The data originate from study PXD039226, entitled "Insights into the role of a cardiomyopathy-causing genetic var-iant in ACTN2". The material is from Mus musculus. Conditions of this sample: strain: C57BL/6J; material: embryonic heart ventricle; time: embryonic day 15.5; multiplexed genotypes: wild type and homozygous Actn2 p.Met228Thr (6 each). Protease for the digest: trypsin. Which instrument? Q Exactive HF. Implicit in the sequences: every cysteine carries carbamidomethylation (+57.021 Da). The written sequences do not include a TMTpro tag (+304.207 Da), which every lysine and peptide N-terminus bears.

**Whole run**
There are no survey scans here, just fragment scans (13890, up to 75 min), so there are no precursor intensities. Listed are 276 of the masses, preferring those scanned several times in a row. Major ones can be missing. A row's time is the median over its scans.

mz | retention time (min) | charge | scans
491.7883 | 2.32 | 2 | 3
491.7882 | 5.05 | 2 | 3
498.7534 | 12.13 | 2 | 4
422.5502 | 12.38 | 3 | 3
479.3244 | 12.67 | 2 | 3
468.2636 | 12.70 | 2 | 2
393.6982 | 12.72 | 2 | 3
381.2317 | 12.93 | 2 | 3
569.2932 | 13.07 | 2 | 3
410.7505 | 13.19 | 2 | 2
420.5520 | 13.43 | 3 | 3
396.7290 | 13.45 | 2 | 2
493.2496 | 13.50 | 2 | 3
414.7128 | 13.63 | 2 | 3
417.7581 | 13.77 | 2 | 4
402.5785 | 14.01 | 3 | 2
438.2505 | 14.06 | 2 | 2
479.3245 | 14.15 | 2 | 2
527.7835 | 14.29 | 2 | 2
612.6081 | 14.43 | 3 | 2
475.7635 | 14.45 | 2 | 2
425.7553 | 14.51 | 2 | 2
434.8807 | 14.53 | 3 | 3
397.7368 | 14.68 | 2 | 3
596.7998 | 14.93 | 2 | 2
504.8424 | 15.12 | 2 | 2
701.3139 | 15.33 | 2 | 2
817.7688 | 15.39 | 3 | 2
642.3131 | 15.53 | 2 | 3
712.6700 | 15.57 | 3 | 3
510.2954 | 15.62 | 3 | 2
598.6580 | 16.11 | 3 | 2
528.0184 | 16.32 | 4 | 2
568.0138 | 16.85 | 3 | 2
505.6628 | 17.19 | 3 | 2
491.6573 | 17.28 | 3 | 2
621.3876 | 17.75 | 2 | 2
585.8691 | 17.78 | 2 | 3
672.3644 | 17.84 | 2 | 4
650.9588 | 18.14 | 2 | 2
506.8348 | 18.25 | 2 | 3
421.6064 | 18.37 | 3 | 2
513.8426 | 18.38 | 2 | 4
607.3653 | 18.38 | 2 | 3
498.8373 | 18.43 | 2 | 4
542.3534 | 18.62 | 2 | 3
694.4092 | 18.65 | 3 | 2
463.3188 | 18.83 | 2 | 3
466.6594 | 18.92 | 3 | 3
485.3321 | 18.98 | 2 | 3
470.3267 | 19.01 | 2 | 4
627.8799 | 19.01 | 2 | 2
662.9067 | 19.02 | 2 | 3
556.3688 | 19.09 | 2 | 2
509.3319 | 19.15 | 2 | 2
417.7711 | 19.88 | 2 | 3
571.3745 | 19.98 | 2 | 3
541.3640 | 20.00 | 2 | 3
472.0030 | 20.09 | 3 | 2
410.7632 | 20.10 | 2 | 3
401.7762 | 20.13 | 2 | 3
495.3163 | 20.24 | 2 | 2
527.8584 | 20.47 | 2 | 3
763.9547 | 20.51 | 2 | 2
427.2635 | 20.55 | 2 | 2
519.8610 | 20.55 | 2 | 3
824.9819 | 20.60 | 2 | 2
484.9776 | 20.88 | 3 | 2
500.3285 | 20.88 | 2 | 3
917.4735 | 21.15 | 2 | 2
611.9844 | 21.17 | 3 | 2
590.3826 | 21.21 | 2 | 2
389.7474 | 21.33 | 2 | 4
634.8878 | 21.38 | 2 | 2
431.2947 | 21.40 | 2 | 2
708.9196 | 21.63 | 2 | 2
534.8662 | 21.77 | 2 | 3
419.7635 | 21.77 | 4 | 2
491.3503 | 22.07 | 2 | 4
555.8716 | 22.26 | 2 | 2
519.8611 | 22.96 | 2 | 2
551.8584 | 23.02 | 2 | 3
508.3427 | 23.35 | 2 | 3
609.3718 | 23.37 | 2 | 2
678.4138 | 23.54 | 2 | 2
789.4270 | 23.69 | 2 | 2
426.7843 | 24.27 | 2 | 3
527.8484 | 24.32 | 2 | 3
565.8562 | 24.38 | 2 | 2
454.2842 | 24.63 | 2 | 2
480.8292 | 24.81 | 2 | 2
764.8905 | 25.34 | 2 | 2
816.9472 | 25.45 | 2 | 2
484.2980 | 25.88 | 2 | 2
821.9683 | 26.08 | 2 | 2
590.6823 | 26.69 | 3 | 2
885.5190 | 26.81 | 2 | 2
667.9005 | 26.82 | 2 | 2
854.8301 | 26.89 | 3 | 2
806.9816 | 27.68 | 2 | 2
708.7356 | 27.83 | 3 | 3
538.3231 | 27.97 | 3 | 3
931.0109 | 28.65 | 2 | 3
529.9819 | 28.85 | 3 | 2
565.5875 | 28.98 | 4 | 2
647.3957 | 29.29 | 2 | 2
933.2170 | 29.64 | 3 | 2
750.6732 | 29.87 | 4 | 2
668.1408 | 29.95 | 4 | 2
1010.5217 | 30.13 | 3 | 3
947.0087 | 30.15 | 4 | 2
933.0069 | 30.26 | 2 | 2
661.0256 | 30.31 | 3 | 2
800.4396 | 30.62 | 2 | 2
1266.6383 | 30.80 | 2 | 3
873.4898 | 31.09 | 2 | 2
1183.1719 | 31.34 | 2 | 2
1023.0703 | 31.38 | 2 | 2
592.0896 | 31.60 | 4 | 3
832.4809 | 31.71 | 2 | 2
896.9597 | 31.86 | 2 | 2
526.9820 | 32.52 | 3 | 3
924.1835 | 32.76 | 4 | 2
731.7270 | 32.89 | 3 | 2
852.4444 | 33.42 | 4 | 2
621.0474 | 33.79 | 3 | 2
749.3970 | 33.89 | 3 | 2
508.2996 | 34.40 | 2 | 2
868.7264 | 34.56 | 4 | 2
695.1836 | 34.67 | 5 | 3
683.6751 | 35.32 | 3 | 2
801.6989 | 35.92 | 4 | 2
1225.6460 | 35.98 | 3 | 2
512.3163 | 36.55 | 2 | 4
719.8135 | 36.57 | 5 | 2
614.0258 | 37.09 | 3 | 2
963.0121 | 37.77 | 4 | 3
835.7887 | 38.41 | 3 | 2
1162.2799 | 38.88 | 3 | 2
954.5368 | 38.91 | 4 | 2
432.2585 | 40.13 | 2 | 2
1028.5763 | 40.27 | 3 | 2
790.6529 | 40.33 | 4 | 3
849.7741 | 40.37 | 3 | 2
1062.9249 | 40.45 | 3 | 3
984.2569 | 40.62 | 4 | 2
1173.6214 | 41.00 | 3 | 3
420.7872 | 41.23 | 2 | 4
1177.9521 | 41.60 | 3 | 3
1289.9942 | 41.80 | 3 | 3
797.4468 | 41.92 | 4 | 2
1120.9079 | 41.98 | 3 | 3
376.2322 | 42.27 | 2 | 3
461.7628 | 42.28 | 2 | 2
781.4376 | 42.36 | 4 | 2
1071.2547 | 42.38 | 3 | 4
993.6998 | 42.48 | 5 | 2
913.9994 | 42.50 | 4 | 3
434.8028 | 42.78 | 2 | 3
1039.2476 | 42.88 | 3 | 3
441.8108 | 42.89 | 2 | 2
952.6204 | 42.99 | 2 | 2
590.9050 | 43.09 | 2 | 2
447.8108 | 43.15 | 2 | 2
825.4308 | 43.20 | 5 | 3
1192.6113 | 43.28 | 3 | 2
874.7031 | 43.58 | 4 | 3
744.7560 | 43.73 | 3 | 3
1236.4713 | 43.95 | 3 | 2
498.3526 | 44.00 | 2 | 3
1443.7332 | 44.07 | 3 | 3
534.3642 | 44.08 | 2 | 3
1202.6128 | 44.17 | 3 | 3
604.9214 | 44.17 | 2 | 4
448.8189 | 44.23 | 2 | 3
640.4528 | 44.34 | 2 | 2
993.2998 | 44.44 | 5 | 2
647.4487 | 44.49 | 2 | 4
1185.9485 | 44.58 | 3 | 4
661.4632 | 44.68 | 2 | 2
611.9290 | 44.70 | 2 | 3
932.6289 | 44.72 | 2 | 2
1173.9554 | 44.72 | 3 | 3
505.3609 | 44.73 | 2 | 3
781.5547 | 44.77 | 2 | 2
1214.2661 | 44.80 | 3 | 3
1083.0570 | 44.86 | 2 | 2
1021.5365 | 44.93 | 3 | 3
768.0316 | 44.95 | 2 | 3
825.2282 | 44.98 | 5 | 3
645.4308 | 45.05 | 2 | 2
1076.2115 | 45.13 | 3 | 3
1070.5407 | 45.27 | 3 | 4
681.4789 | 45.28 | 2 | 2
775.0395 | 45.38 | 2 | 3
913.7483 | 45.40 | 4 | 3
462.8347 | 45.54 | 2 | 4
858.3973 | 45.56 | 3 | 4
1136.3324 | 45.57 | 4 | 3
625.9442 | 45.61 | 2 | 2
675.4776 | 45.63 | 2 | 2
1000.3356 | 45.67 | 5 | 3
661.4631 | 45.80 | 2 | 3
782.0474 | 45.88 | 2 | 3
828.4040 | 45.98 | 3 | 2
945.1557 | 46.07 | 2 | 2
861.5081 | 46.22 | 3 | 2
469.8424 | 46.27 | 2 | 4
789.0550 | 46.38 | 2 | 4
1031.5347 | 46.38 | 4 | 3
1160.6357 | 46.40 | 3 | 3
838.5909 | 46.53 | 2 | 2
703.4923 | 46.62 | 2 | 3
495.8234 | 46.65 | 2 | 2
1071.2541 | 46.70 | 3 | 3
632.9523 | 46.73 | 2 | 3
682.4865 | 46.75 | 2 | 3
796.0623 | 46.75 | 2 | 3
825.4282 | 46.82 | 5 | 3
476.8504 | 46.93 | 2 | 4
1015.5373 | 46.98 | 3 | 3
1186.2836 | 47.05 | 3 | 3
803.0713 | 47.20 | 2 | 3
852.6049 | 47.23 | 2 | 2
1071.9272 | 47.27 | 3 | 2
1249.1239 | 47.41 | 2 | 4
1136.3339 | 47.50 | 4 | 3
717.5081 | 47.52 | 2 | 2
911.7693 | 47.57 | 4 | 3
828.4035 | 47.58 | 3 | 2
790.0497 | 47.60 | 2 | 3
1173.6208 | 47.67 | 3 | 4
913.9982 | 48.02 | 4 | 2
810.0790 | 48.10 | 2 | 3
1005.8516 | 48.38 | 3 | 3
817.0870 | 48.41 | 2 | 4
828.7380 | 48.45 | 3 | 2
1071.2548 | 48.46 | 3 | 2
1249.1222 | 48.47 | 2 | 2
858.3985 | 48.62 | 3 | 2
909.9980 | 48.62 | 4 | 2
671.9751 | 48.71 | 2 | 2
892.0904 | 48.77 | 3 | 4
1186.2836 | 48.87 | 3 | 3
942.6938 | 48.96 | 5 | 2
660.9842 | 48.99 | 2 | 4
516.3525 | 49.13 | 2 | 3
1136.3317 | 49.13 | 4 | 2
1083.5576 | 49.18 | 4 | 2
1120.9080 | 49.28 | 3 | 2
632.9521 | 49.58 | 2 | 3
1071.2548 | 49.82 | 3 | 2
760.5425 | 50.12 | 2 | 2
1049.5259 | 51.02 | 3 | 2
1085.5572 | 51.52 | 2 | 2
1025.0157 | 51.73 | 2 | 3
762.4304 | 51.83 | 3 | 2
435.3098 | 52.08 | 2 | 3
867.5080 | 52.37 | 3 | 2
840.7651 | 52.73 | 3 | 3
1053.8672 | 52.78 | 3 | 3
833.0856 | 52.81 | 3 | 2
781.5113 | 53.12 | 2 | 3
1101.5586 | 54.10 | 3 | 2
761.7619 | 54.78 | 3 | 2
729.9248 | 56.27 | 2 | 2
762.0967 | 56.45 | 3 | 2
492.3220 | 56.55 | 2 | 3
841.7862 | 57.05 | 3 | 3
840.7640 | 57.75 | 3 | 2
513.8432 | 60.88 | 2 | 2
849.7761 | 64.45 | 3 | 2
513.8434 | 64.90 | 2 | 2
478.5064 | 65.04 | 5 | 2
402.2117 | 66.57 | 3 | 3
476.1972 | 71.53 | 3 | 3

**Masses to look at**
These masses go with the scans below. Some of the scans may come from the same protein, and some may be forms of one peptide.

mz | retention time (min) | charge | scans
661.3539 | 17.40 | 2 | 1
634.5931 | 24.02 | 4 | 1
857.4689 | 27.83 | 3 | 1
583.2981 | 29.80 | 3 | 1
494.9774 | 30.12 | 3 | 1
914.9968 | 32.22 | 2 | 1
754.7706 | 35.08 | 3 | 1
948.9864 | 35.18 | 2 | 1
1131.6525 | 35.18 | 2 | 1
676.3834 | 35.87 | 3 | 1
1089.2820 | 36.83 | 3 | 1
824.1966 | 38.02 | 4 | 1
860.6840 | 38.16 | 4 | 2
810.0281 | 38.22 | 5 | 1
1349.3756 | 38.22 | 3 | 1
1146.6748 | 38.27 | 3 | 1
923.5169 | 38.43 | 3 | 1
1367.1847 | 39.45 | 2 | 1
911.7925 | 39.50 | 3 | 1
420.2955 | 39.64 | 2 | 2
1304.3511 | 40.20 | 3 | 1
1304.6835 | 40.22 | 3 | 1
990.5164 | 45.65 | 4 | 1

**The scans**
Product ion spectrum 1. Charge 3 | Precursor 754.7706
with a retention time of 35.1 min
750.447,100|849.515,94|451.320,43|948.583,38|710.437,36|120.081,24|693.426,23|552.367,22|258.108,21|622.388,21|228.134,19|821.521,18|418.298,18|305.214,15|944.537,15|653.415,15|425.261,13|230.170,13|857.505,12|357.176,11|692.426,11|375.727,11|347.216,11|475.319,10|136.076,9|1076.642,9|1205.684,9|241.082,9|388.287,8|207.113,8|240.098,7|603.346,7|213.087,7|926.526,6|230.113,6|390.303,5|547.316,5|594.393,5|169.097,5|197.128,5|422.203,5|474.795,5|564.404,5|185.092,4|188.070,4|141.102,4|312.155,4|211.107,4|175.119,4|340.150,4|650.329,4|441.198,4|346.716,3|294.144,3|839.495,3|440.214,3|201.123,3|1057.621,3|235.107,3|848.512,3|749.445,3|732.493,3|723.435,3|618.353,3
Sequences that fit:
- LGFAGVVQEISFGTTK (high)
Protein: T-complex protein 1 subunit epsilon (Cct5, P80316)
Peak assignments: 120.081: imm F; 201.123: int. IS; 207.113: int. SF-28; 228.134: int. VQ; 230.113: int. QE-28; 235.107: int. SF; 240.098: int. QE-18; 258.108: int. QE; 305.214: intact tag; 346.716: y4-18^2; 357.176: int. VQE; 390.303: a1; 418.298: b1; 451.320: y1; 475.319: b2; 552.367: y2; 594.393: a3; 622.388: b3; 653.415: y3; 692.426: y4-18; 693.426: b4; 710.437: y4; 750.447: b5; 821.521: a6; 839.495: y5-18; 849.515: b6; 857.505: y5; 926.526: y6-18; 944.537: y6; 948.583: b7; 1057.621: y7; 1076.642: b8; 1205.684: b9

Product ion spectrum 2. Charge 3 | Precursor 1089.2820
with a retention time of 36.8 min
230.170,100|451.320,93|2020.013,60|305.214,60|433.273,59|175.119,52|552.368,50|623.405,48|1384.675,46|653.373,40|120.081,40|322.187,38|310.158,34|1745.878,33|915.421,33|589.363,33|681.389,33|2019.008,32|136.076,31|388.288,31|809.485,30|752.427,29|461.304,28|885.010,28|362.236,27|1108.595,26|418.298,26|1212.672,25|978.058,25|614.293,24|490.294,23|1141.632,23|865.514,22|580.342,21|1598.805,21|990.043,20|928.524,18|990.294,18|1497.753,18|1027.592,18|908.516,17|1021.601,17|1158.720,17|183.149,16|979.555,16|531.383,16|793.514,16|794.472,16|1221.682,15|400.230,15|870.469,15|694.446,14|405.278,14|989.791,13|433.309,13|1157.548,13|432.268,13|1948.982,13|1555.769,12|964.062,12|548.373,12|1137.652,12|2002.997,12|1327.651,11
Sequences that fit:
- GVQYLNEIKDSVVAGFQWATK (high)
Protein: Elongation factor 2 (Eef2, P58252)
Peak assignments: 120.081: imm F; 136.076: imm Y; 305.214: intact tag; 362.236: b1; 433.309: a2; 451.320: y1; 461.304: b2; 552.368: y2; 589.363: b3; 623.405: y3; 752.427: b4; 809.485: y4; 865.514: b5; 885.010: b10^2; 928.524: b11^2; 978.058: b12^2; 979.555: b6; 1027.592: b13^2; 1108.595: b7; 1141.632: y7; 1212.672: y8; 1221.682: b8
Probable second peptide in the scan: QFTIGGLLEATEYEFR, charge 2, m/z 1089.57; its peaks: 175.119: y1; 322.187: y2; 580.342: b2; 614.293: y4; 681.389: b3; 794.472: b4; 908.516: b6; 915.421: y7; 1021.601: b7; 1157.548: y9; 1327.651: y11; 1384.675: y12; 1497.753: y13; 1598.805: y14; 1745.878: y15

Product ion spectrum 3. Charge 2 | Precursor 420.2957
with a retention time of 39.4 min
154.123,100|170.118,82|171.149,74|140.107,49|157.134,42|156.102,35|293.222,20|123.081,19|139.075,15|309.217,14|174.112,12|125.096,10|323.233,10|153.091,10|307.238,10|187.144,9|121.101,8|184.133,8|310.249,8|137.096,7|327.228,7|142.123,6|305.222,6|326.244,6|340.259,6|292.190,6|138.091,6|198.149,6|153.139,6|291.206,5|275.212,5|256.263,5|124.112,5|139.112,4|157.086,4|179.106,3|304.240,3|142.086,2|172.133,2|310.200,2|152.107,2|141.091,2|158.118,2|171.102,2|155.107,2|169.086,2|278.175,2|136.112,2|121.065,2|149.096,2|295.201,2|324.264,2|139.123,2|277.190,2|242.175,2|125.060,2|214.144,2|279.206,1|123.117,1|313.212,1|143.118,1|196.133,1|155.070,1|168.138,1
Sequences that fit: no reliable match

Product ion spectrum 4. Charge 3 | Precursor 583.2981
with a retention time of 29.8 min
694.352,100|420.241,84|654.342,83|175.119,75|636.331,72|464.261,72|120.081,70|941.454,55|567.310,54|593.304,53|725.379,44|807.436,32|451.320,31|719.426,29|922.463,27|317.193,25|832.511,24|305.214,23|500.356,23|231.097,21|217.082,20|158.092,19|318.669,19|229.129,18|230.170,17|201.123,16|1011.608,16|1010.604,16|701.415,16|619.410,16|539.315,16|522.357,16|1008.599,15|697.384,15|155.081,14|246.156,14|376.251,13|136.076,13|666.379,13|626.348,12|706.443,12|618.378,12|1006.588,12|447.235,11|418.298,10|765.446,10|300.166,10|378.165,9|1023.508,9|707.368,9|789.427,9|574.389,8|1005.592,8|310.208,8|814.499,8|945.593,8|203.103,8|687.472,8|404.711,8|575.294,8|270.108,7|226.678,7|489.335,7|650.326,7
Sequences that fit:
- DFSATDLTEFAAR (high)
Protein: 3-ketoacyl-CoA thiolase, mitochondrial (Acaa2, Q8BWT1)
Peak assignments: 120.081: imm F; 158.092: y1-17; 175.119: y1; 203.103: int. TE-28; 217.082: int. TD; 229.129: y2-17; 231.097: int. TE; 246.156: y2; 300.166: y3-17; 305.214: intact tag; 317.193: y3; 378.165: int. TEF; 420.241: b1; 447.235: y4-17; 464.261: y4; 539.315: a2; 567.310: b2; 575.294: y5-18; 593.304: y5; 626.348: a3; 636.331: b3-18; 654.342: b3; 694.352: y6; 697.384: a4; 707.368: b4-18; 725.379: b4; 789.427: y7-18; 807.436: y7; 922.463: y8; 941.454: b6; 1023.508: y9

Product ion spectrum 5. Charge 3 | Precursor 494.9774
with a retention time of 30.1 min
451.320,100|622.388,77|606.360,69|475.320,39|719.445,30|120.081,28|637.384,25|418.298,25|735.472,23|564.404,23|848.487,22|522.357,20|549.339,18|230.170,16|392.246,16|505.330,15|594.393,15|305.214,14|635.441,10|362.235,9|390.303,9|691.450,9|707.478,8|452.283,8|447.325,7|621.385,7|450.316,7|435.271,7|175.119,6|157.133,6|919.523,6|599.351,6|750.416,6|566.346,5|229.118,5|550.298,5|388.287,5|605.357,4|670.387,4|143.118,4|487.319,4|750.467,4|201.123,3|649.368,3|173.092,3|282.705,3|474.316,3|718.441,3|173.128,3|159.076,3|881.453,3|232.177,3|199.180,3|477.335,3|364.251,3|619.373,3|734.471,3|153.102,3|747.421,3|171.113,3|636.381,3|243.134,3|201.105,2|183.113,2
Sequences that fit:
- LMGLEALK (high)
Protein: T-complex protein 1 subunit epsilon (Cct5, P80316)
Peak assignments: 282.705: y2^2; 305.214: intact tag; 390.303: a1; 418.298: b1; 451.320: y1; 549.339: b2; 564.404: y2; 606.360: b3; 635.441: y3; 691.450: a4; 719.445: b4; 848.487: b5; 919.523: b6

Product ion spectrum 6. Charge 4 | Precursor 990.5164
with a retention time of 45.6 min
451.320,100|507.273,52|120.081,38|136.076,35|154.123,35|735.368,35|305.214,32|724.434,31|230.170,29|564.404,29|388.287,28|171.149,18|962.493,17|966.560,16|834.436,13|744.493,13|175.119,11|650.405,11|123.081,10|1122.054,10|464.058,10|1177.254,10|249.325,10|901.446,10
Sequences that fit:
- SDPMVQCIIEESGEHIIAGAGELHLEICLK isolated at M+2 (fairly high)
Protein: Elongation factor 2 (Eef2, P58252)
Peak assignments: 305.214: intact tag; 451.320: y1; 507.273: b2; 564.404: y2; 724.434: y3; 735.368: b4; 834.436: b5; 962.493: b6; 966.560: y5; 1122.054: b17^2

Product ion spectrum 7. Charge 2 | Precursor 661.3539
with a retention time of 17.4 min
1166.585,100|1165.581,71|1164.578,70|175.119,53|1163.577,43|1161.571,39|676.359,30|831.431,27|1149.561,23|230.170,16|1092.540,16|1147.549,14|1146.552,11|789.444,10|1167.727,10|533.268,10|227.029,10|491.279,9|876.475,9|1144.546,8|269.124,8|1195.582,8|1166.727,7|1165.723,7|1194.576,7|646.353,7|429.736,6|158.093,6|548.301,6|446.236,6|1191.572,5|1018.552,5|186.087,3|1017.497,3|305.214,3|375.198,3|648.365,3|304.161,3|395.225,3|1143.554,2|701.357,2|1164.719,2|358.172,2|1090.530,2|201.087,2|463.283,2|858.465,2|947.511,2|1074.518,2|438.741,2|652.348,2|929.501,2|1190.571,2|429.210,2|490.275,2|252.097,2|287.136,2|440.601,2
Sequences that fit:
- GEGQLSAAER (high)
Protein: Elongation factor 2 (Eef2, P58252)
Peak assignments: 158.093: y1-17; 175.119: y1; 287.136: y2-17; 304.161: y2; 305.214: intact tag; 358.172: y3-17; 375.198: y3; 429.210: y4-17; 446.236: y4; 463.283: a2; 491.279: b2; 533.268: y5; 548.301: b3; 646.353: y6; 648.365: a4; 652.348: parent-18^2; 676.359: b4; 789.444: b5; 831.431: y8; 858.465: b6-18; 876.475: b6; 929.501: b7-18; 947.511: b7; 1018.552: b8

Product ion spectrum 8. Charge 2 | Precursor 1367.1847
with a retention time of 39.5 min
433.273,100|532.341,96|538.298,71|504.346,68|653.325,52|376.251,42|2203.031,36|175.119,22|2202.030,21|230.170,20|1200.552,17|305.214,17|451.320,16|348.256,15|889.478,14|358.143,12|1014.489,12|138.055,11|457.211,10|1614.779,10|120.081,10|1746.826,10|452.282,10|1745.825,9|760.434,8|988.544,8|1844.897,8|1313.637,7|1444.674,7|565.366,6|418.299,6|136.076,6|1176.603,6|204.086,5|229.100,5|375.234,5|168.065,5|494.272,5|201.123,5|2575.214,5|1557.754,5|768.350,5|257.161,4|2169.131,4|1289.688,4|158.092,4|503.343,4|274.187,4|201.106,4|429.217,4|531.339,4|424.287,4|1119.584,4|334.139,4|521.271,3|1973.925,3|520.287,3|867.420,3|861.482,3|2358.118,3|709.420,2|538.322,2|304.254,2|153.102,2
Sequences that fit:
- AGVPMEVMGLMLGEFVDDYTVR (high)
Protein: 26S proteasome non-ATPase regulatory subunit 14 (Psmd14, O35593)
Peak assignments: 120.081: imm F; 136.076: imm Y; 158.092: y1-17; 175.119: y1; 201.106: int. PM-28; 201.123: int. TV; 229.100: int. PM; 257.161: y2-17; 274.187: y2; 305.214: intact tag; 334.139: int. GEF; 348.256: a1; 358.143: int. PME; 375.234: y3; 376.251: b1; 433.273: b2; 457.211: int. VPME; 504.346: a3; 520.287: y4-18; 521.271: y4-17; 532.341: b3; 538.298: y4; 653.325: y5; 760.434: b5; 768.350: y6; 861.482: a6; 867.420: y7; 889.478: b6; 988.544: b7; 1014.489: y8; 1119.584: b8; 1176.603: b9; 1200.552: y10; 1289.688: b10; 1313.637: y11; 1444.674: y12; 1557.754: y13; 1614.779: y14; 1745.825: y15; 1746.826: y15 M+1; 1844.897: y16; 1973.925: y17; 2202.030: y19; 2203.031: y19 M+1; 2358.118: y21

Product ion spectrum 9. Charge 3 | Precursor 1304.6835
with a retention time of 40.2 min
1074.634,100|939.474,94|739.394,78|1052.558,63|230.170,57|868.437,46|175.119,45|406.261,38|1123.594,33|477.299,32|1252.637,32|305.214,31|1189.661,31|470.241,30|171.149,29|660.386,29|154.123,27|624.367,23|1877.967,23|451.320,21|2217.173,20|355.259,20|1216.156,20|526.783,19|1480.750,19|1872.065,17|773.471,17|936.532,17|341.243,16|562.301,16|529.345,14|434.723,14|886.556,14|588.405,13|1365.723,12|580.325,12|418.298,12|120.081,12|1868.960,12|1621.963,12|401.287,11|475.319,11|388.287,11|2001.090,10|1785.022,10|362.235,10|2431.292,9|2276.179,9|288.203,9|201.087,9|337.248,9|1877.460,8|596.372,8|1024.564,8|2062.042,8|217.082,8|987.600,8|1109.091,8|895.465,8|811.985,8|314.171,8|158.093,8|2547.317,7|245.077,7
Sequences that fit:
- TAFDEAIAELDTLSEESYKDSTLIMQLLR isolated at M+1 (high)
Protein: 14-3-3 protein zeta/delta (Ywhaz, P63101)
Peak assignments: 120.081: imm F; 158.093: y1-17; 175.119: y1; 201.087: int. EA; 217.082: int. DT; 245.077: int. DE; 288.203: y2; 305.214: intact tag; 314.171: int. EAI; 401.287: y3; 406.261: b1; 477.299: b2; 529.345: y4; 596.372: a3; 624.367: b3; 660.386: y5; 739.394: b4; 773.471: y6; 868.437: b5; 886.556: y7; 936.532: y13^2; 939.474: b6; 987.600: y8; 1024.564: a7; 1052.558: b7; 1074.634: y9; 1109.091: y16^2; 1123.594: b8; 1189.661: y10; 1216.156: y18^2; 1252.637: b9; 1365.723: b10; 1480.750: b11; 1621.963: y11; 1785.022: y12; 1868.960: b28^2; 1872.065: y13; 2001.090: y14; 2217.173: y16; 2431.292: y18

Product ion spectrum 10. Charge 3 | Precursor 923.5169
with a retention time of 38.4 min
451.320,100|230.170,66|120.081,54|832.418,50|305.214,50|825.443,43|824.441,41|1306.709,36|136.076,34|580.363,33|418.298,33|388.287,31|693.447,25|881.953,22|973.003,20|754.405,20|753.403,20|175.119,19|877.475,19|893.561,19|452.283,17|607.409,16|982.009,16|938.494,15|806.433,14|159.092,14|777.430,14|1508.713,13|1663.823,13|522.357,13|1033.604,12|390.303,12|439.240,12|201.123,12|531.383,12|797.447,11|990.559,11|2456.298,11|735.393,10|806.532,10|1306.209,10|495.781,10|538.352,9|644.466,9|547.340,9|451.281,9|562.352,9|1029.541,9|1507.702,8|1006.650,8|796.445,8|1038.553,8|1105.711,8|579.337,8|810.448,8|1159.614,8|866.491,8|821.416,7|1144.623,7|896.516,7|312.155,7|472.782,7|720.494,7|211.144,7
Sequences that fit:
- IETELRDICNDVLSLLEK (high)
Protein: 14-3-3 protein zeta/delta (Ywhaz, P63101)
Peak assignments: 305.214: intact tag; 390.303: a1; 418.298: b1; 451.320: y1; 547.340: b2; 562.352: y2-18; 580.363: y2; 693.447: y3; 777.430: b4; 806.532: y4; 832.418: b11^2; 881.953: b12^2; 893.561: y5; 938.494: b13^2; 973.003: b14-18^2; 982.009: b14^2; 1006.650: y6; 1029.541: b15-18^2; 1038.553: b15^2; 1105.711: y7; 1144.623: b7-17; 1159.614: b17^2; 1663.823: b11

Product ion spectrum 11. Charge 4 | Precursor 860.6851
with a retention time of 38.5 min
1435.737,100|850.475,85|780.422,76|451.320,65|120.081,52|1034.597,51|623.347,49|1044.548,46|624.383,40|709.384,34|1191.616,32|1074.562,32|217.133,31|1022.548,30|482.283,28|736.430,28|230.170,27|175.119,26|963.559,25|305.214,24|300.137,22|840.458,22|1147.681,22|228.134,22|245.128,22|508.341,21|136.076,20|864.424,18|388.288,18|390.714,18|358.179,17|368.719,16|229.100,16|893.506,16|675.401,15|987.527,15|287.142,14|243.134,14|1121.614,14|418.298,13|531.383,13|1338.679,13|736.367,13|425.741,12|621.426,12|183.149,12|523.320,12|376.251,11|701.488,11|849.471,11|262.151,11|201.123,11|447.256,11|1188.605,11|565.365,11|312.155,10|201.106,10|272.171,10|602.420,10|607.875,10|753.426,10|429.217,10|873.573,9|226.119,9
Sequences that fit:
- AFADALEVIPMALSENSGMNPIQTMTEVR (fairly high)
Protein: T-complex protein 1 subunit epsilon (Cct5, P80316)
Peak assignments: 120.081: imm F; 175.119: y1; 300.137: int. PMA; 305.214: intact tag; 376.251: b1; 523.320: b2; 709.384: b4; 736.367: y6; 780.422: b5; 864.424: y7; 893.506: b6; 1022.548: b7; 1074.562: y9; 1121.614: b8; 1188.605: y10
Probable second peptide in the scan: NGFLNLALPFFGFSEPLAAPR, charge 3, m/z 861.47; its peaks: 272.171: y2; 623.347: b3; 624.383: y6; 736.430: b4; 753.426: y7; 840.458: y8; 850.475: b5; 963.559: b6; 987.527: y9; 1034.597: b7; 1044.548: y10; 1147.681: b8; 1191.616: y11; 1338.679: y12; 1435.737: y13

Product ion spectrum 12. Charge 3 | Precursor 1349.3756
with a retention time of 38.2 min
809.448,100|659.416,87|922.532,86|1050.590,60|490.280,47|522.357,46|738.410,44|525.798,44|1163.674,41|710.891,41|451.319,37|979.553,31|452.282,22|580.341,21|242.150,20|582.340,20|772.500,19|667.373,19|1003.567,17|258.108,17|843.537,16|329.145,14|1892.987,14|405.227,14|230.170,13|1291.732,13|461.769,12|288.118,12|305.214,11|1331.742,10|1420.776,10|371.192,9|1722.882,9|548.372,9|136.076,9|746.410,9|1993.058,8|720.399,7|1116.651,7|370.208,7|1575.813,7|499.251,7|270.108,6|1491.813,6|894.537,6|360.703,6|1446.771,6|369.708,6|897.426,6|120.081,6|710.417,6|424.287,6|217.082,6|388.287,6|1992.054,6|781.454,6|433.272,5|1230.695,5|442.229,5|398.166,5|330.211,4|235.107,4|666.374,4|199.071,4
Sequences that fit:
- FQSAAIGALQEASEAYLVGLFEDTNLCAIHAK (high)
Protein: Histone H3.3 (H3-3a, P84244) (or a close relative)
Peak assignments: 120.081: imm F; 136.076: imm Y; 199.071: int. SE-18; 217.082: int. SE; 235.107: int. AY; 242.150: int. LQ; 258.108: int. QE; 270.108: int. EAS-18; 288.118: int. EAS; 305.214: intact tag; 329.145: int. QEA; 330.211: y3^2; 370.208: int. GALQ; 371.192: int. LQE; 424.287: a1; 442.229: int. ALQE; 451.319: y1; 452.282: b1; 522.357: y2; 580.341: b2; 659.416: y3; 666.374: y9^2; 667.373: b3; 710.417: a4; 720.399: b4-18; 738.410: b4; 772.500: y4; 781.454: a5; 809.448: b5; 843.537: y5; 894.537: a6; 922.532: b6; 979.553: b7; 1003.567: y6; 1050.590: b8; 1116.651: y7; 1163.674: b9; 1230.695: y8; 1291.732: b10; 1331.742: y9; 1420.776: b11; 1446.771: y10; 1491.813: b12; 1575.813: y11; 1722.882: y12; 1892.987: y14; 1992.054: y15; 1993.058: y15 M+1

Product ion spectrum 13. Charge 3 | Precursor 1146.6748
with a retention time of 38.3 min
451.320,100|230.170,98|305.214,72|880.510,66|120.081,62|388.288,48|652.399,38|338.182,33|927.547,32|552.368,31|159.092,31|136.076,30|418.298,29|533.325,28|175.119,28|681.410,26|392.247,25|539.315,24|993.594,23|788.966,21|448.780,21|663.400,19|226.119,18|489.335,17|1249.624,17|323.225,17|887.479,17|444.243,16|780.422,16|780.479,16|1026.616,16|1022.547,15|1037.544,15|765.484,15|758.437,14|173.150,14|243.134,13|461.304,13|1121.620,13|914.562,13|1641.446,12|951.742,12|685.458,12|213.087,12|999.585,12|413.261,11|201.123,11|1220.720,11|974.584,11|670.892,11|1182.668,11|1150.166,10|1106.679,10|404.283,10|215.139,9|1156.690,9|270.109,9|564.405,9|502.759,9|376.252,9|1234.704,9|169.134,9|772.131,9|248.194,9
Sequences that fit:
- SFLLDLLNATGKDSLTLVFVETK isolated at M+1 (high)
Protein: ATP-dependent RNA helicase DDX3X (Ddx3x, Q62167) (or a close relative)
Peak assignments: 120.081: imm F; 305.214: intact tag; 392.247: b1; 451.320: y1; 539.315: b2; 552.368: y2; 652.399: b3; 663.400: y3-18; 681.410: y3; 765.484: b4; 780.479: y4; 880.510: b5; 927.547: y5; 993.594: b6; 1026.616: y6; 1106.679: b7; 1220.720: b8

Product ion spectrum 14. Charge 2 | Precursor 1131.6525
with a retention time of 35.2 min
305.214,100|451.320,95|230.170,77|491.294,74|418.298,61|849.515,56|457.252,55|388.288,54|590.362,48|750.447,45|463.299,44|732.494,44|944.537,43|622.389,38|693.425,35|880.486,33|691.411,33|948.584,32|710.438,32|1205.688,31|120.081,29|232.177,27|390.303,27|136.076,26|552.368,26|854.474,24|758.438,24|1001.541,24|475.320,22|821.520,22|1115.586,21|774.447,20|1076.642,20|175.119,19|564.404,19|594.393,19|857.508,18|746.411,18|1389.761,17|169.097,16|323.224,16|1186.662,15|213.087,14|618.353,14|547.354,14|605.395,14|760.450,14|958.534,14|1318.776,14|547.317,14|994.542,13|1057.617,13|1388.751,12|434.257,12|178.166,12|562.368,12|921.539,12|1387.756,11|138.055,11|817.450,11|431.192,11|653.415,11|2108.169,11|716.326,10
The same neutral mass as scan 1, at another charge and at about the same time. Recurring here: scan 1's b9, y1, y2, y3, y4, y5, y6 and y7.
Sequences that fit:
- LGFAGVVQEISFGTTK (high)
Protein: T-complex protein 1 subunit epsilon (Cct5, P80316)
Peak assignments: 120.081: imm F; 305.214: intact tag; 390.303: a1; 418.298: b1; 451.320: y1; 475.320: b2; 552.368: y2; 594.393: a3; 622.389: b3; 653.415: y3; 693.425: b4; 710.438: y4; 750.447: b5; 821.520: a6; 849.515: b6; 857.508: y5; 944.537: y6; 948.584: b7; 1057.617: y7; 1076.642: b8; 1186.662: y8; 1205.688: b9; 1318.776: b10
Probable second peptide in the scan: GGQAQATQGYLEDEHAGAHAEEAFFNTILPAFDPALK, charge 4, m/z 1131.58; its peaks: 547.317: b3; 564.404: y2; 618.353: b4; 732.494: y4; 746.411: b5; 817.450: b6

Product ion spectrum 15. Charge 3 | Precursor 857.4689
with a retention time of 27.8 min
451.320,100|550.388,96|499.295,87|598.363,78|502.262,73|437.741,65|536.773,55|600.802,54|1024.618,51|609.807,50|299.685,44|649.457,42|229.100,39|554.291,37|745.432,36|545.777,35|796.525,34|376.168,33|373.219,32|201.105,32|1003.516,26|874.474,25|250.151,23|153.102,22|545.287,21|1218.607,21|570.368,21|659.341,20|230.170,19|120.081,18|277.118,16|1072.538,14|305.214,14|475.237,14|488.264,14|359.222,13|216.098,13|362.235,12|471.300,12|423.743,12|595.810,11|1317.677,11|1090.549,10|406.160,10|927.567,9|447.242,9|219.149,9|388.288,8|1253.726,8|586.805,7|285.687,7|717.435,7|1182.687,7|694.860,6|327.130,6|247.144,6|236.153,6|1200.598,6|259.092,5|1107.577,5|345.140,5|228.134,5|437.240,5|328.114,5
Sequences that fit:
- GHVFEESQVAGTPMFVVK (high)
Protein: Elongation factor 2 (Eef2, P58252)
Peak assignments: 120.081: imm F; 201.105: int. PM-28; 216.098: int. SQ; 219.149: int. VF-28; 228.134: int. QV; 229.100: int. PM; 247.144: int. VF; 250.151: b2^2; 259.092: int. EE; 277.118: int. FE; 299.685: b3^2; 305.214: intact tag; 327.130: int. ESQ-18; 345.140: int. ESQ; 362.235: b1; 373.219: b4^2; 376.168: int. PMF; 406.160: int. FEE; 437.741: b5^2; 451.320: y1; 471.300: a2; 475.237: int. PMFV; 499.295: b2; 502.262: b6^2; 536.773: b7-18^2; 545.777: b7^2; 550.388: y2; 570.368: a3; 598.363: b3; 600.802: b8-18^2; 609.807: b8^2; 649.457: y3; 659.341: b9^2; 694.860: b10^2; 717.435: a4; 745.432: b4; 796.525: y4; 874.474: b5; 927.567: y5; 1003.516: b6; 1024.618: y6; 1072.538: b7-18; 1090.549: b7; 1182.687: y8; 1200.598: b8-18; 1218.607: b8; 1253.726: y9; 1317.677: b9

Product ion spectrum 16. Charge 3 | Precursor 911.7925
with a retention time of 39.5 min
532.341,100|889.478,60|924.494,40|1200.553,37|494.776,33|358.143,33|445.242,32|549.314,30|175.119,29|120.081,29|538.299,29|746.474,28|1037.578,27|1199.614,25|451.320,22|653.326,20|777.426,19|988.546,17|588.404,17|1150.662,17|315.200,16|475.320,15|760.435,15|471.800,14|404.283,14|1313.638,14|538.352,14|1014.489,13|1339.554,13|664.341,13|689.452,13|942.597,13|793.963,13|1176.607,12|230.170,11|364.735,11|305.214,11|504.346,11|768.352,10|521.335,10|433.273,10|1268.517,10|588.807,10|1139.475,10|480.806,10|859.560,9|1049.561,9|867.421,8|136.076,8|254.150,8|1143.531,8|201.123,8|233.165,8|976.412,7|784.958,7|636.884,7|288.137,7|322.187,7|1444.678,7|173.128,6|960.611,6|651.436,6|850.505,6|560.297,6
Same neutral mass as scan 8, at another charge and at about the same time. Recurring here: that scan's y4, y5, y6, y7, y8, y10, y11 and y12.
Sequences that fit:
- AGVPMEVMGLMLGEFVDDYTVR (high)
Protein: 26S proteasome non-ATPase regulatory subunit 14 (Psmd14, O35593)
Peak assignments: 120.081: imm F; 136.076: imm Y; 173.128: int. TV-28; 175.119: y1; 201.123: int. TV; 254.150: int. GVP; 288.137: int. VMG; 305.214: intact tag; 358.143: int. PME; 433.273: b2; 504.346: a3; 532.341: b3; 538.299: y4; 653.326: y5; 760.435: b5; 768.352: y6; 867.421: y7; 889.478: b6; 988.546: b7; 1014.489: y8; 1143.531: y9; 1176.607: b9; 1200.553: y10; 1313.638: y11; 1444.678: y12
Probable second peptide in the scan: VALTGLTVAEYFRDQEGQDVLLFIDNIFR, charge 4, m/z 912.49; its peaks: 322.187: y2; 475.320: b2; 549.314: y4; 588.404: b3; 664.341: y5; 689.452: b4; 746.474: b5; 777.426: y6; 859.560: b6; 924.494: y7; 960.611: b7; 1037.578: y8; 1150.662: y9

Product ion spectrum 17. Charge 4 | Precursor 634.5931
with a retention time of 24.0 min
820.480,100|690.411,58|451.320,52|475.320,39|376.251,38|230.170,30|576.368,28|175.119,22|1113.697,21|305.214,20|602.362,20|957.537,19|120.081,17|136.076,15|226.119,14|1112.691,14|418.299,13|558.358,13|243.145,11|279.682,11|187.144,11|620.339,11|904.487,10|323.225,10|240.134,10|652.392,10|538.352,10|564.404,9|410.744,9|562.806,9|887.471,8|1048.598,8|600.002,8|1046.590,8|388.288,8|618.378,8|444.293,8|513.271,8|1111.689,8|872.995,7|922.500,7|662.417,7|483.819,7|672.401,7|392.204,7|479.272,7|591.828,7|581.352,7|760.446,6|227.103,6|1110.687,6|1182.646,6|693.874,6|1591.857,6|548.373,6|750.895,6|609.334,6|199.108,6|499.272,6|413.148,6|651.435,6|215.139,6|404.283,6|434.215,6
Sequences that fit:
- AVTNMTLNFGPQHPAAHGVLR (high)
Protein: NADH dehydrogenase [ubiquinone] iron-sulfur protein 2, mitochondrial (Ndufs2, Q91WD5)
Peak assignments: 120.081: imm F; 175.119: y1; 187.144: int. TL-28; 215.139: int. TL; 226.119: int. PQ; 240.134: int. PAA; 305.214: intact tag; 376.251: b1; 410.744: y8^2; 434.215: int. QHPA; 444.293: y4; 475.320: b2; 479.272: y9^2; 548.373: a3; 558.358: b3-18; 576.368: b3; 581.352: y5; 591.828: y11^2; 620.339: y12^2; 652.392: y6; 662.417: a4; 672.401: b4-18; 690.411: b4; 693.874: y13^2; 750.895: y14^2; 820.480: y8; 904.487: b6-18; 922.500: b6; 957.537: y9; 1182.646: y11

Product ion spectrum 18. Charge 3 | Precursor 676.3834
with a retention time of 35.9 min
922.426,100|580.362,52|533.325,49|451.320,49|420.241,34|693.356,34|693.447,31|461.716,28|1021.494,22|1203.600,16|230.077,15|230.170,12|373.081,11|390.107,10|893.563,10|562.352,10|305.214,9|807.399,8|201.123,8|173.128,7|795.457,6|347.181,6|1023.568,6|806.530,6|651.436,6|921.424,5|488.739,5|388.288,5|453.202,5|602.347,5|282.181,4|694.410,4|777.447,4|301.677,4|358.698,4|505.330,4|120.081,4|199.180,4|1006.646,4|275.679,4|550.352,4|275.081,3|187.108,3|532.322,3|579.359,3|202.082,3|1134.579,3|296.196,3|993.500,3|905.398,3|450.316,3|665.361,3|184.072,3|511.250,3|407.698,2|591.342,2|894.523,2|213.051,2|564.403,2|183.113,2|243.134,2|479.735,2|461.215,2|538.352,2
Compared with scan 10, this peptide measures about 741.40 Da lighter. The peaks in common include scan 10's y1, y2, y3, y4, y5 and y6. Moved by the same mass: that scan's b11 to 922.426 (b5 here).
Sequences that fit:
- DICNDVLSLLEK (high)
Protein: 14-3-3 protein zeta/delta (Ywhaz, P63101)
Peak assignments: 173.128: int. LS-28; 183.113: int. LS-18; 201.123: int. LS; 202.082: int. ND-28; 230.077: int. ND; 243.134: int. LE; 275.081: int. CN; 305.214: intact tag; 390.107: int. CND; 420.241: b1; 451.320: y1; 505.330: a2; 533.325: b2; 562.352: y2-18; 580.362: y2; 665.361: a3; 693.356: b3; 693.447: y3; 806.530: y4; 807.399: b4; 893.563: y5; 905.398: b5-17; 922.426: b5; 993.500: a6; 1006.646: y6; 1021.494: b6; 1134.579: b7; 1203.600: b8-18

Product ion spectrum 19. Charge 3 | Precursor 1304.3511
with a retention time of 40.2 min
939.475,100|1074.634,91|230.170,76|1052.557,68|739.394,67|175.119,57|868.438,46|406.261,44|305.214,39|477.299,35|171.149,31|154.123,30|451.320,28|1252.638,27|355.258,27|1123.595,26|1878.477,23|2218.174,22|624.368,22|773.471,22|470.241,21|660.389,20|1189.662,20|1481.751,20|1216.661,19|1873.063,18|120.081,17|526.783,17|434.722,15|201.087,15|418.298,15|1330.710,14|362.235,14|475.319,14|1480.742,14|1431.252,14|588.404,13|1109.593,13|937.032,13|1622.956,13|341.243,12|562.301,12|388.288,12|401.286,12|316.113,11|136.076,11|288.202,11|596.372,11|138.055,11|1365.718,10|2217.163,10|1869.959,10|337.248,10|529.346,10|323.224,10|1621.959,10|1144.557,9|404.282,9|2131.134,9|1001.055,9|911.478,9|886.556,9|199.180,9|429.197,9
Sequences that fit:
- TAFDEAIAELDTLSEESYKDSTLIMQLLR (high)
Protein: 14-3-3 protein zeta/delta (Ywhaz, P63101)
Peak assignments: 120.081: imm F; 136.076: imm Y; 175.119: y1; 201.087: int. EA; 288.202: y2; 305.214: intact tag; 316.113: int. DEA; 401.286: y3; 406.261: b1; 429.197: int. DEAI; 477.299: b2; 529.346: y4; 596.372: a3; 624.368: b3; 660.389: y5; 739.394: b4; 773.471: y6; 868.438: b5; 886.556: y7; 911.478: a6; 939.475: b6; 1001.055: y14^2; 1052.557: b7; 1074.634: y9; 1123.595: b8; 1189.662: y10; 1252.638: b9; 1365.718: b10; 1480.742: b11; 1481.751: b11 M+1; 1621.959: y11; 1622.956: y11 M+1; 2217.163: y16; 2218.174: y16 M+1

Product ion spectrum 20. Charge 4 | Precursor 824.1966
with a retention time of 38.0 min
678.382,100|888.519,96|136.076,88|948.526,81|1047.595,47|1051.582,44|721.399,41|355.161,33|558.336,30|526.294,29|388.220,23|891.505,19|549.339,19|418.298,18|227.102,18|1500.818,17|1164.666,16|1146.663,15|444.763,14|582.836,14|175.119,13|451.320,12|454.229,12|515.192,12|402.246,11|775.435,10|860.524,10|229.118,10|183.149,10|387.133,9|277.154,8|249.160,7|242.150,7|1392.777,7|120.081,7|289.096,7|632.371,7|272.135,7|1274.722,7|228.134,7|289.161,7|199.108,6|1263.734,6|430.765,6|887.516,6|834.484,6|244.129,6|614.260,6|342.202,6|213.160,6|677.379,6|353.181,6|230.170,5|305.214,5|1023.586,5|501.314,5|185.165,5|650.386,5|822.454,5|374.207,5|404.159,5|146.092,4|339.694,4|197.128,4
Sequences that fit:
- LMEPIYLVEIQCPEQVVGGIYGVLNR (high)
Protein: Elongation factor 2 (Eef2, P58252)
Peak assignments: 136.076: imm Y; 175.119: y1; 185.165: int. LV-28; 199.108: int. EP-28; 213.160: int. LV; 227.102: int. EP; 228.134: int. QV; 229.118: int. VE; 242.150: int. IQ; 249.160: int. IY-28; 272.135: y2-17; 277.154: int. IY; 289.096: int. QC; 289.161: y2; 305.214: intact tag; 342.202: int. LVE; 355.161: int. PEQ; 374.207: int. PIY; 387.133: int. CPE; 402.246: y3; 418.298: b1; 454.229: int. PEQV; 501.314: y4; 515.192: int. QCPE; 549.339: b2; 558.336: y5; 650.386: a3; 678.382: b3; 721.399: y6; 775.435: b4; 834.484: y7; 860.524: a5; 888.519: b5; 891.505: y8; 948.526: y9; 1023.586: a6; 1047.595: y10; 1051.582: b6; 1146.663: y11; 1164.666: b7; 1263.734: b8; 1274.722: y12; 1392.777: b9; 1500.818: y14

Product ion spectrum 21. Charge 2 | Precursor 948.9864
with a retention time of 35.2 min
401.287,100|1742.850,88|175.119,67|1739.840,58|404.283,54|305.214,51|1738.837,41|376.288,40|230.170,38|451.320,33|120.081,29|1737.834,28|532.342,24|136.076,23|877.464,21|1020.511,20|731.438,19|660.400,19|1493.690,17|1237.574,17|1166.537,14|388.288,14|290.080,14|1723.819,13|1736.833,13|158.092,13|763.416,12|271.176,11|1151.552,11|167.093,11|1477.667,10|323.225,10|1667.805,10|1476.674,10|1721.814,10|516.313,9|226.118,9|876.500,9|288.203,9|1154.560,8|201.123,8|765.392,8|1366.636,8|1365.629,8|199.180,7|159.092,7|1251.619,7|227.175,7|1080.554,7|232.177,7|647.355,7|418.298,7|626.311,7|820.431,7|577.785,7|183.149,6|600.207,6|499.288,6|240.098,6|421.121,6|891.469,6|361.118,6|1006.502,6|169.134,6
Sequences that fit:
- VQQACEMVMDILR (high)
Protein: Far upstream element-binding protein 2 (Khsrp, Q3U0V1)
Peak assignments: 158.092: y1-17; 175.119: y1; 199.180: int. IL-28; 227.175: int. IL; 271.176: y2-17; 288.203: y2; 290.080: int. CE; 305.214: intact tag; 361.118: int. ACE; 376.288: a1; 401.287: y3; 404.283: b1; 421.121: int. CEM; 499.288: y4-17; 516.313: y4; 532.342: b2; 647.355: y5; 660.400: b3; 731.438: b4; 877.464: y7; 891.469: b5; 1006.502: y8; 1020.511: b6; 1151.552: b7; 1166.537: y9; 1237.574: y10; 1365.629: y11; 1366.636: y11 M+1; 1476.674: y12-17; 1477.667: y12-17 M+1; 1493.690: y12

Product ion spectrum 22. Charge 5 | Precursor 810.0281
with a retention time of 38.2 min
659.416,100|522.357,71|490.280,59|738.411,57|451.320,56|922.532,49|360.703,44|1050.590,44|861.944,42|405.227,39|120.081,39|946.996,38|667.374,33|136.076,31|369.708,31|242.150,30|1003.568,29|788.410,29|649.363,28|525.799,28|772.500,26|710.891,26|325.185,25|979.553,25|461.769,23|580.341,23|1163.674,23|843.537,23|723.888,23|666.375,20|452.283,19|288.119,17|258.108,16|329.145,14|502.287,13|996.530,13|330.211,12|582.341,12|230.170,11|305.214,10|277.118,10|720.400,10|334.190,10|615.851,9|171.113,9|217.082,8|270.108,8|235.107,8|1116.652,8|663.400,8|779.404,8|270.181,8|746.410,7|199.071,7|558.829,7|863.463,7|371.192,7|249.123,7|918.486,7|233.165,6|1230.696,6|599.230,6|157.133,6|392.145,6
Same neutral mass as scan 12, in a different charge state and at about the same time. The peaks in common include scan 12's y3, y3^2, y4, y5, y6, y7, y8 and y9^2.
Sequences that fit:
- FQSAAIGALQEASEAYLVGLFEDTNLCAIHAK (high)
Protein: Histone H3.3 (H3-3a, P84244) (or a close relative)
Peak assignments: 120.081: imm F; 136.076: imm Y; 171.113: int. IG; 199.071: int. SE-18; 217.082: int. SE; 235.107: int. AY; 242.150: int. LQ; 249.123: int. FE-28; 258.108: int. QE; 270.108: int. EAS-18; 270.181: int. LVG; 277.118: int. FE; 288.119: int. EAS; 305.214: intact tag; 329.145: int. QEA; 330.211: y3^2; 371.192: int. LQE; 392.145: int. FED; 451.320: y1; 452.283: b1; 502.287: y6^2; 522.357: y2; 558.829: y7^2; 580.341: b2; 615.851: y8^2; 649.363: b3-18; 659.416: y3; 666.375: y9^2; 667.374: b3; 720.400: b4-18; 723.888: y10^2; 738.411: b4; 772.500: y4; 779.404: y11-18^2; 788.410: y11^2; 843.537: y5; 861.944: y12^2; 918.486: y13^2; 922.532: b6; 946.996: y14^2; 979.553: b7; 996.530: y15^2; 1003.568: y6; 1050.590: b8; 1116.652: y7; 1163.674: b9; 1230.696: y8

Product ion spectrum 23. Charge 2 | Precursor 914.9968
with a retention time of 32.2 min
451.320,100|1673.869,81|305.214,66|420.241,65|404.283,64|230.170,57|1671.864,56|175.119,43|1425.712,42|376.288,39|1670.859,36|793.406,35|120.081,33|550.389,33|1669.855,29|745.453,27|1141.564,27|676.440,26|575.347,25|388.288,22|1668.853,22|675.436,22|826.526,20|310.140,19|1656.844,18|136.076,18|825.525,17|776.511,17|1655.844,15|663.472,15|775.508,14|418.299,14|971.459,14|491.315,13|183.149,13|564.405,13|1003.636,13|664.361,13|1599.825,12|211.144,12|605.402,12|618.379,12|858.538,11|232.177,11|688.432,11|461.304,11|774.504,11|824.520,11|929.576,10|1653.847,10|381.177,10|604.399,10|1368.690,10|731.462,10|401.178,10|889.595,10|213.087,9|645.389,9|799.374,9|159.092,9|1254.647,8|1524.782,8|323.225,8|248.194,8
Sequences that fit:
- VGNLGLATSFFNER (high)
Protein: ATP-dependent RNA helicase DDX3X (Ddx3x, Q62167) (or a close relative)
Peak assignments: 120.081: imm F; 175.119: y1; 305.214: intact tag; 376.288: a1; 401.178: y3-17; 404.283: b1; 461.304: b2; 575.347: b3; 688.432: b4; 745.453: b5; 799.374: y6; 858.538: b6; 929.576: b7; 971.459: y8; 1141.564: y10; 1254.647: y11; 1368.690: y12; 1425.712: y13

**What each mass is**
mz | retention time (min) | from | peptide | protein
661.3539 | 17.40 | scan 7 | GEGQLSAAER | Eef2
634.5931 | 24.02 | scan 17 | AVTNMTLNFGPQHPAAHGVLR | Ndufs2
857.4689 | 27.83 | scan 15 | GHVFEESQVAGTPMFVVK | Eef2
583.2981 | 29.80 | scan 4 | DFSATDLTEFAAR | Acaa2
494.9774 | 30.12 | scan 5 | LMGLEALK | Cct5
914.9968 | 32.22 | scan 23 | VGNLGLATSFFNER | Ddx3x (or a close relative)
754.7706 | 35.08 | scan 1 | LGFAGVVQEISFGTTK | Cct5
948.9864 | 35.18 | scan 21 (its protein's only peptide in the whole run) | VQQACEMVMDILR | Khsrp (rests on one peptide)
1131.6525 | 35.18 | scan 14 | LGFAGVVQEISFGTTK | Cct5
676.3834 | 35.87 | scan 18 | DICNDVLSLLEK | Ywhaz
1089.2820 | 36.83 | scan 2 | GVQYLNEIKDSVVAGFQWATK | Eef2
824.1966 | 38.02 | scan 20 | LMEPIYLVEIQCPEQVVGGIYGVLNR | Eef2
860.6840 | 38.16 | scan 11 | AFADALEVIPMALSENSGMNPIQTMTEVR | Cct5
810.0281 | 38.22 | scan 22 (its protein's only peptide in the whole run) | FQSAAIGALQEASEAYLVGLFEDTNLCAIHAK | H3-3a (or a close relative) (rests on one peptide)
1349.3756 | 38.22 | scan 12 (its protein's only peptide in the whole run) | FQSAAIGALQEASEAYLVGLFEDTNLCAIHAK | H3-3a (or a close relative) (rests on one peptide)
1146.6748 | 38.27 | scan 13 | SFLLDLLNATGKDSLTLVFVETK isolated at M+1 | Ddx3x (or a close relative)
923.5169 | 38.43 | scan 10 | IETELRDICNDVLSLLEK | Ywhaz
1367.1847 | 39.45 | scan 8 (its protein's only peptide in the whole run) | AGVPMEVMGLMLGEFVDDYTVR | Psmd14 (rests on one peptide)
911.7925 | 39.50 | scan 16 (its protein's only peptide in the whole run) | AGVPMEVMGLMLGEFVDDYTVR | Psmd14 (rests on one peptide)
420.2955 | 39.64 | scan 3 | unlabelled | -
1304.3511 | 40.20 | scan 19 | TAFDEAIAELDTLSEESYKDSTLIMQLLR | Ywhaz
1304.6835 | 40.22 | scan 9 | TAFDEAIAELDTLSEESYKDSTLIMQLLR isolated at M+1 | Ywhaz
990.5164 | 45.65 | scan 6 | SDPMVQCIIEESGEHIIAGAGELHLEICLK isolated at M+2 | Eef2

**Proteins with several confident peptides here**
- Scans 1, 5, 11 and 14: 3 peptides of T-complex protein 1 subunit epsilon (Cct5, P80316). These scans cover residues 28-35, 353-368 and 450-478 of its 541 residues.
- Scans 2, 6, 7, 15 and 20: 5 peptides of Elongation factor 2 (Eef2, P58252). These scans cover residues 240-249, 530-559, 668-688, 740-765 and 768-785 of its 858 residues.
- Scans 9, 10, 18 and 19: 3 peptides of 14-3-3 protein zeta/delta (Ywhaz, P63101). These scans cover residues 86-103 and 194-222 of its 245 residues.
- Scans 13 and 23: 2 peptides of ATP-dependent RNA helicase DDX3X (Ddx3x, Q62167). These scans cover residues 429-451 and 535-548 of its 662 residues. Each could also come from a close relative.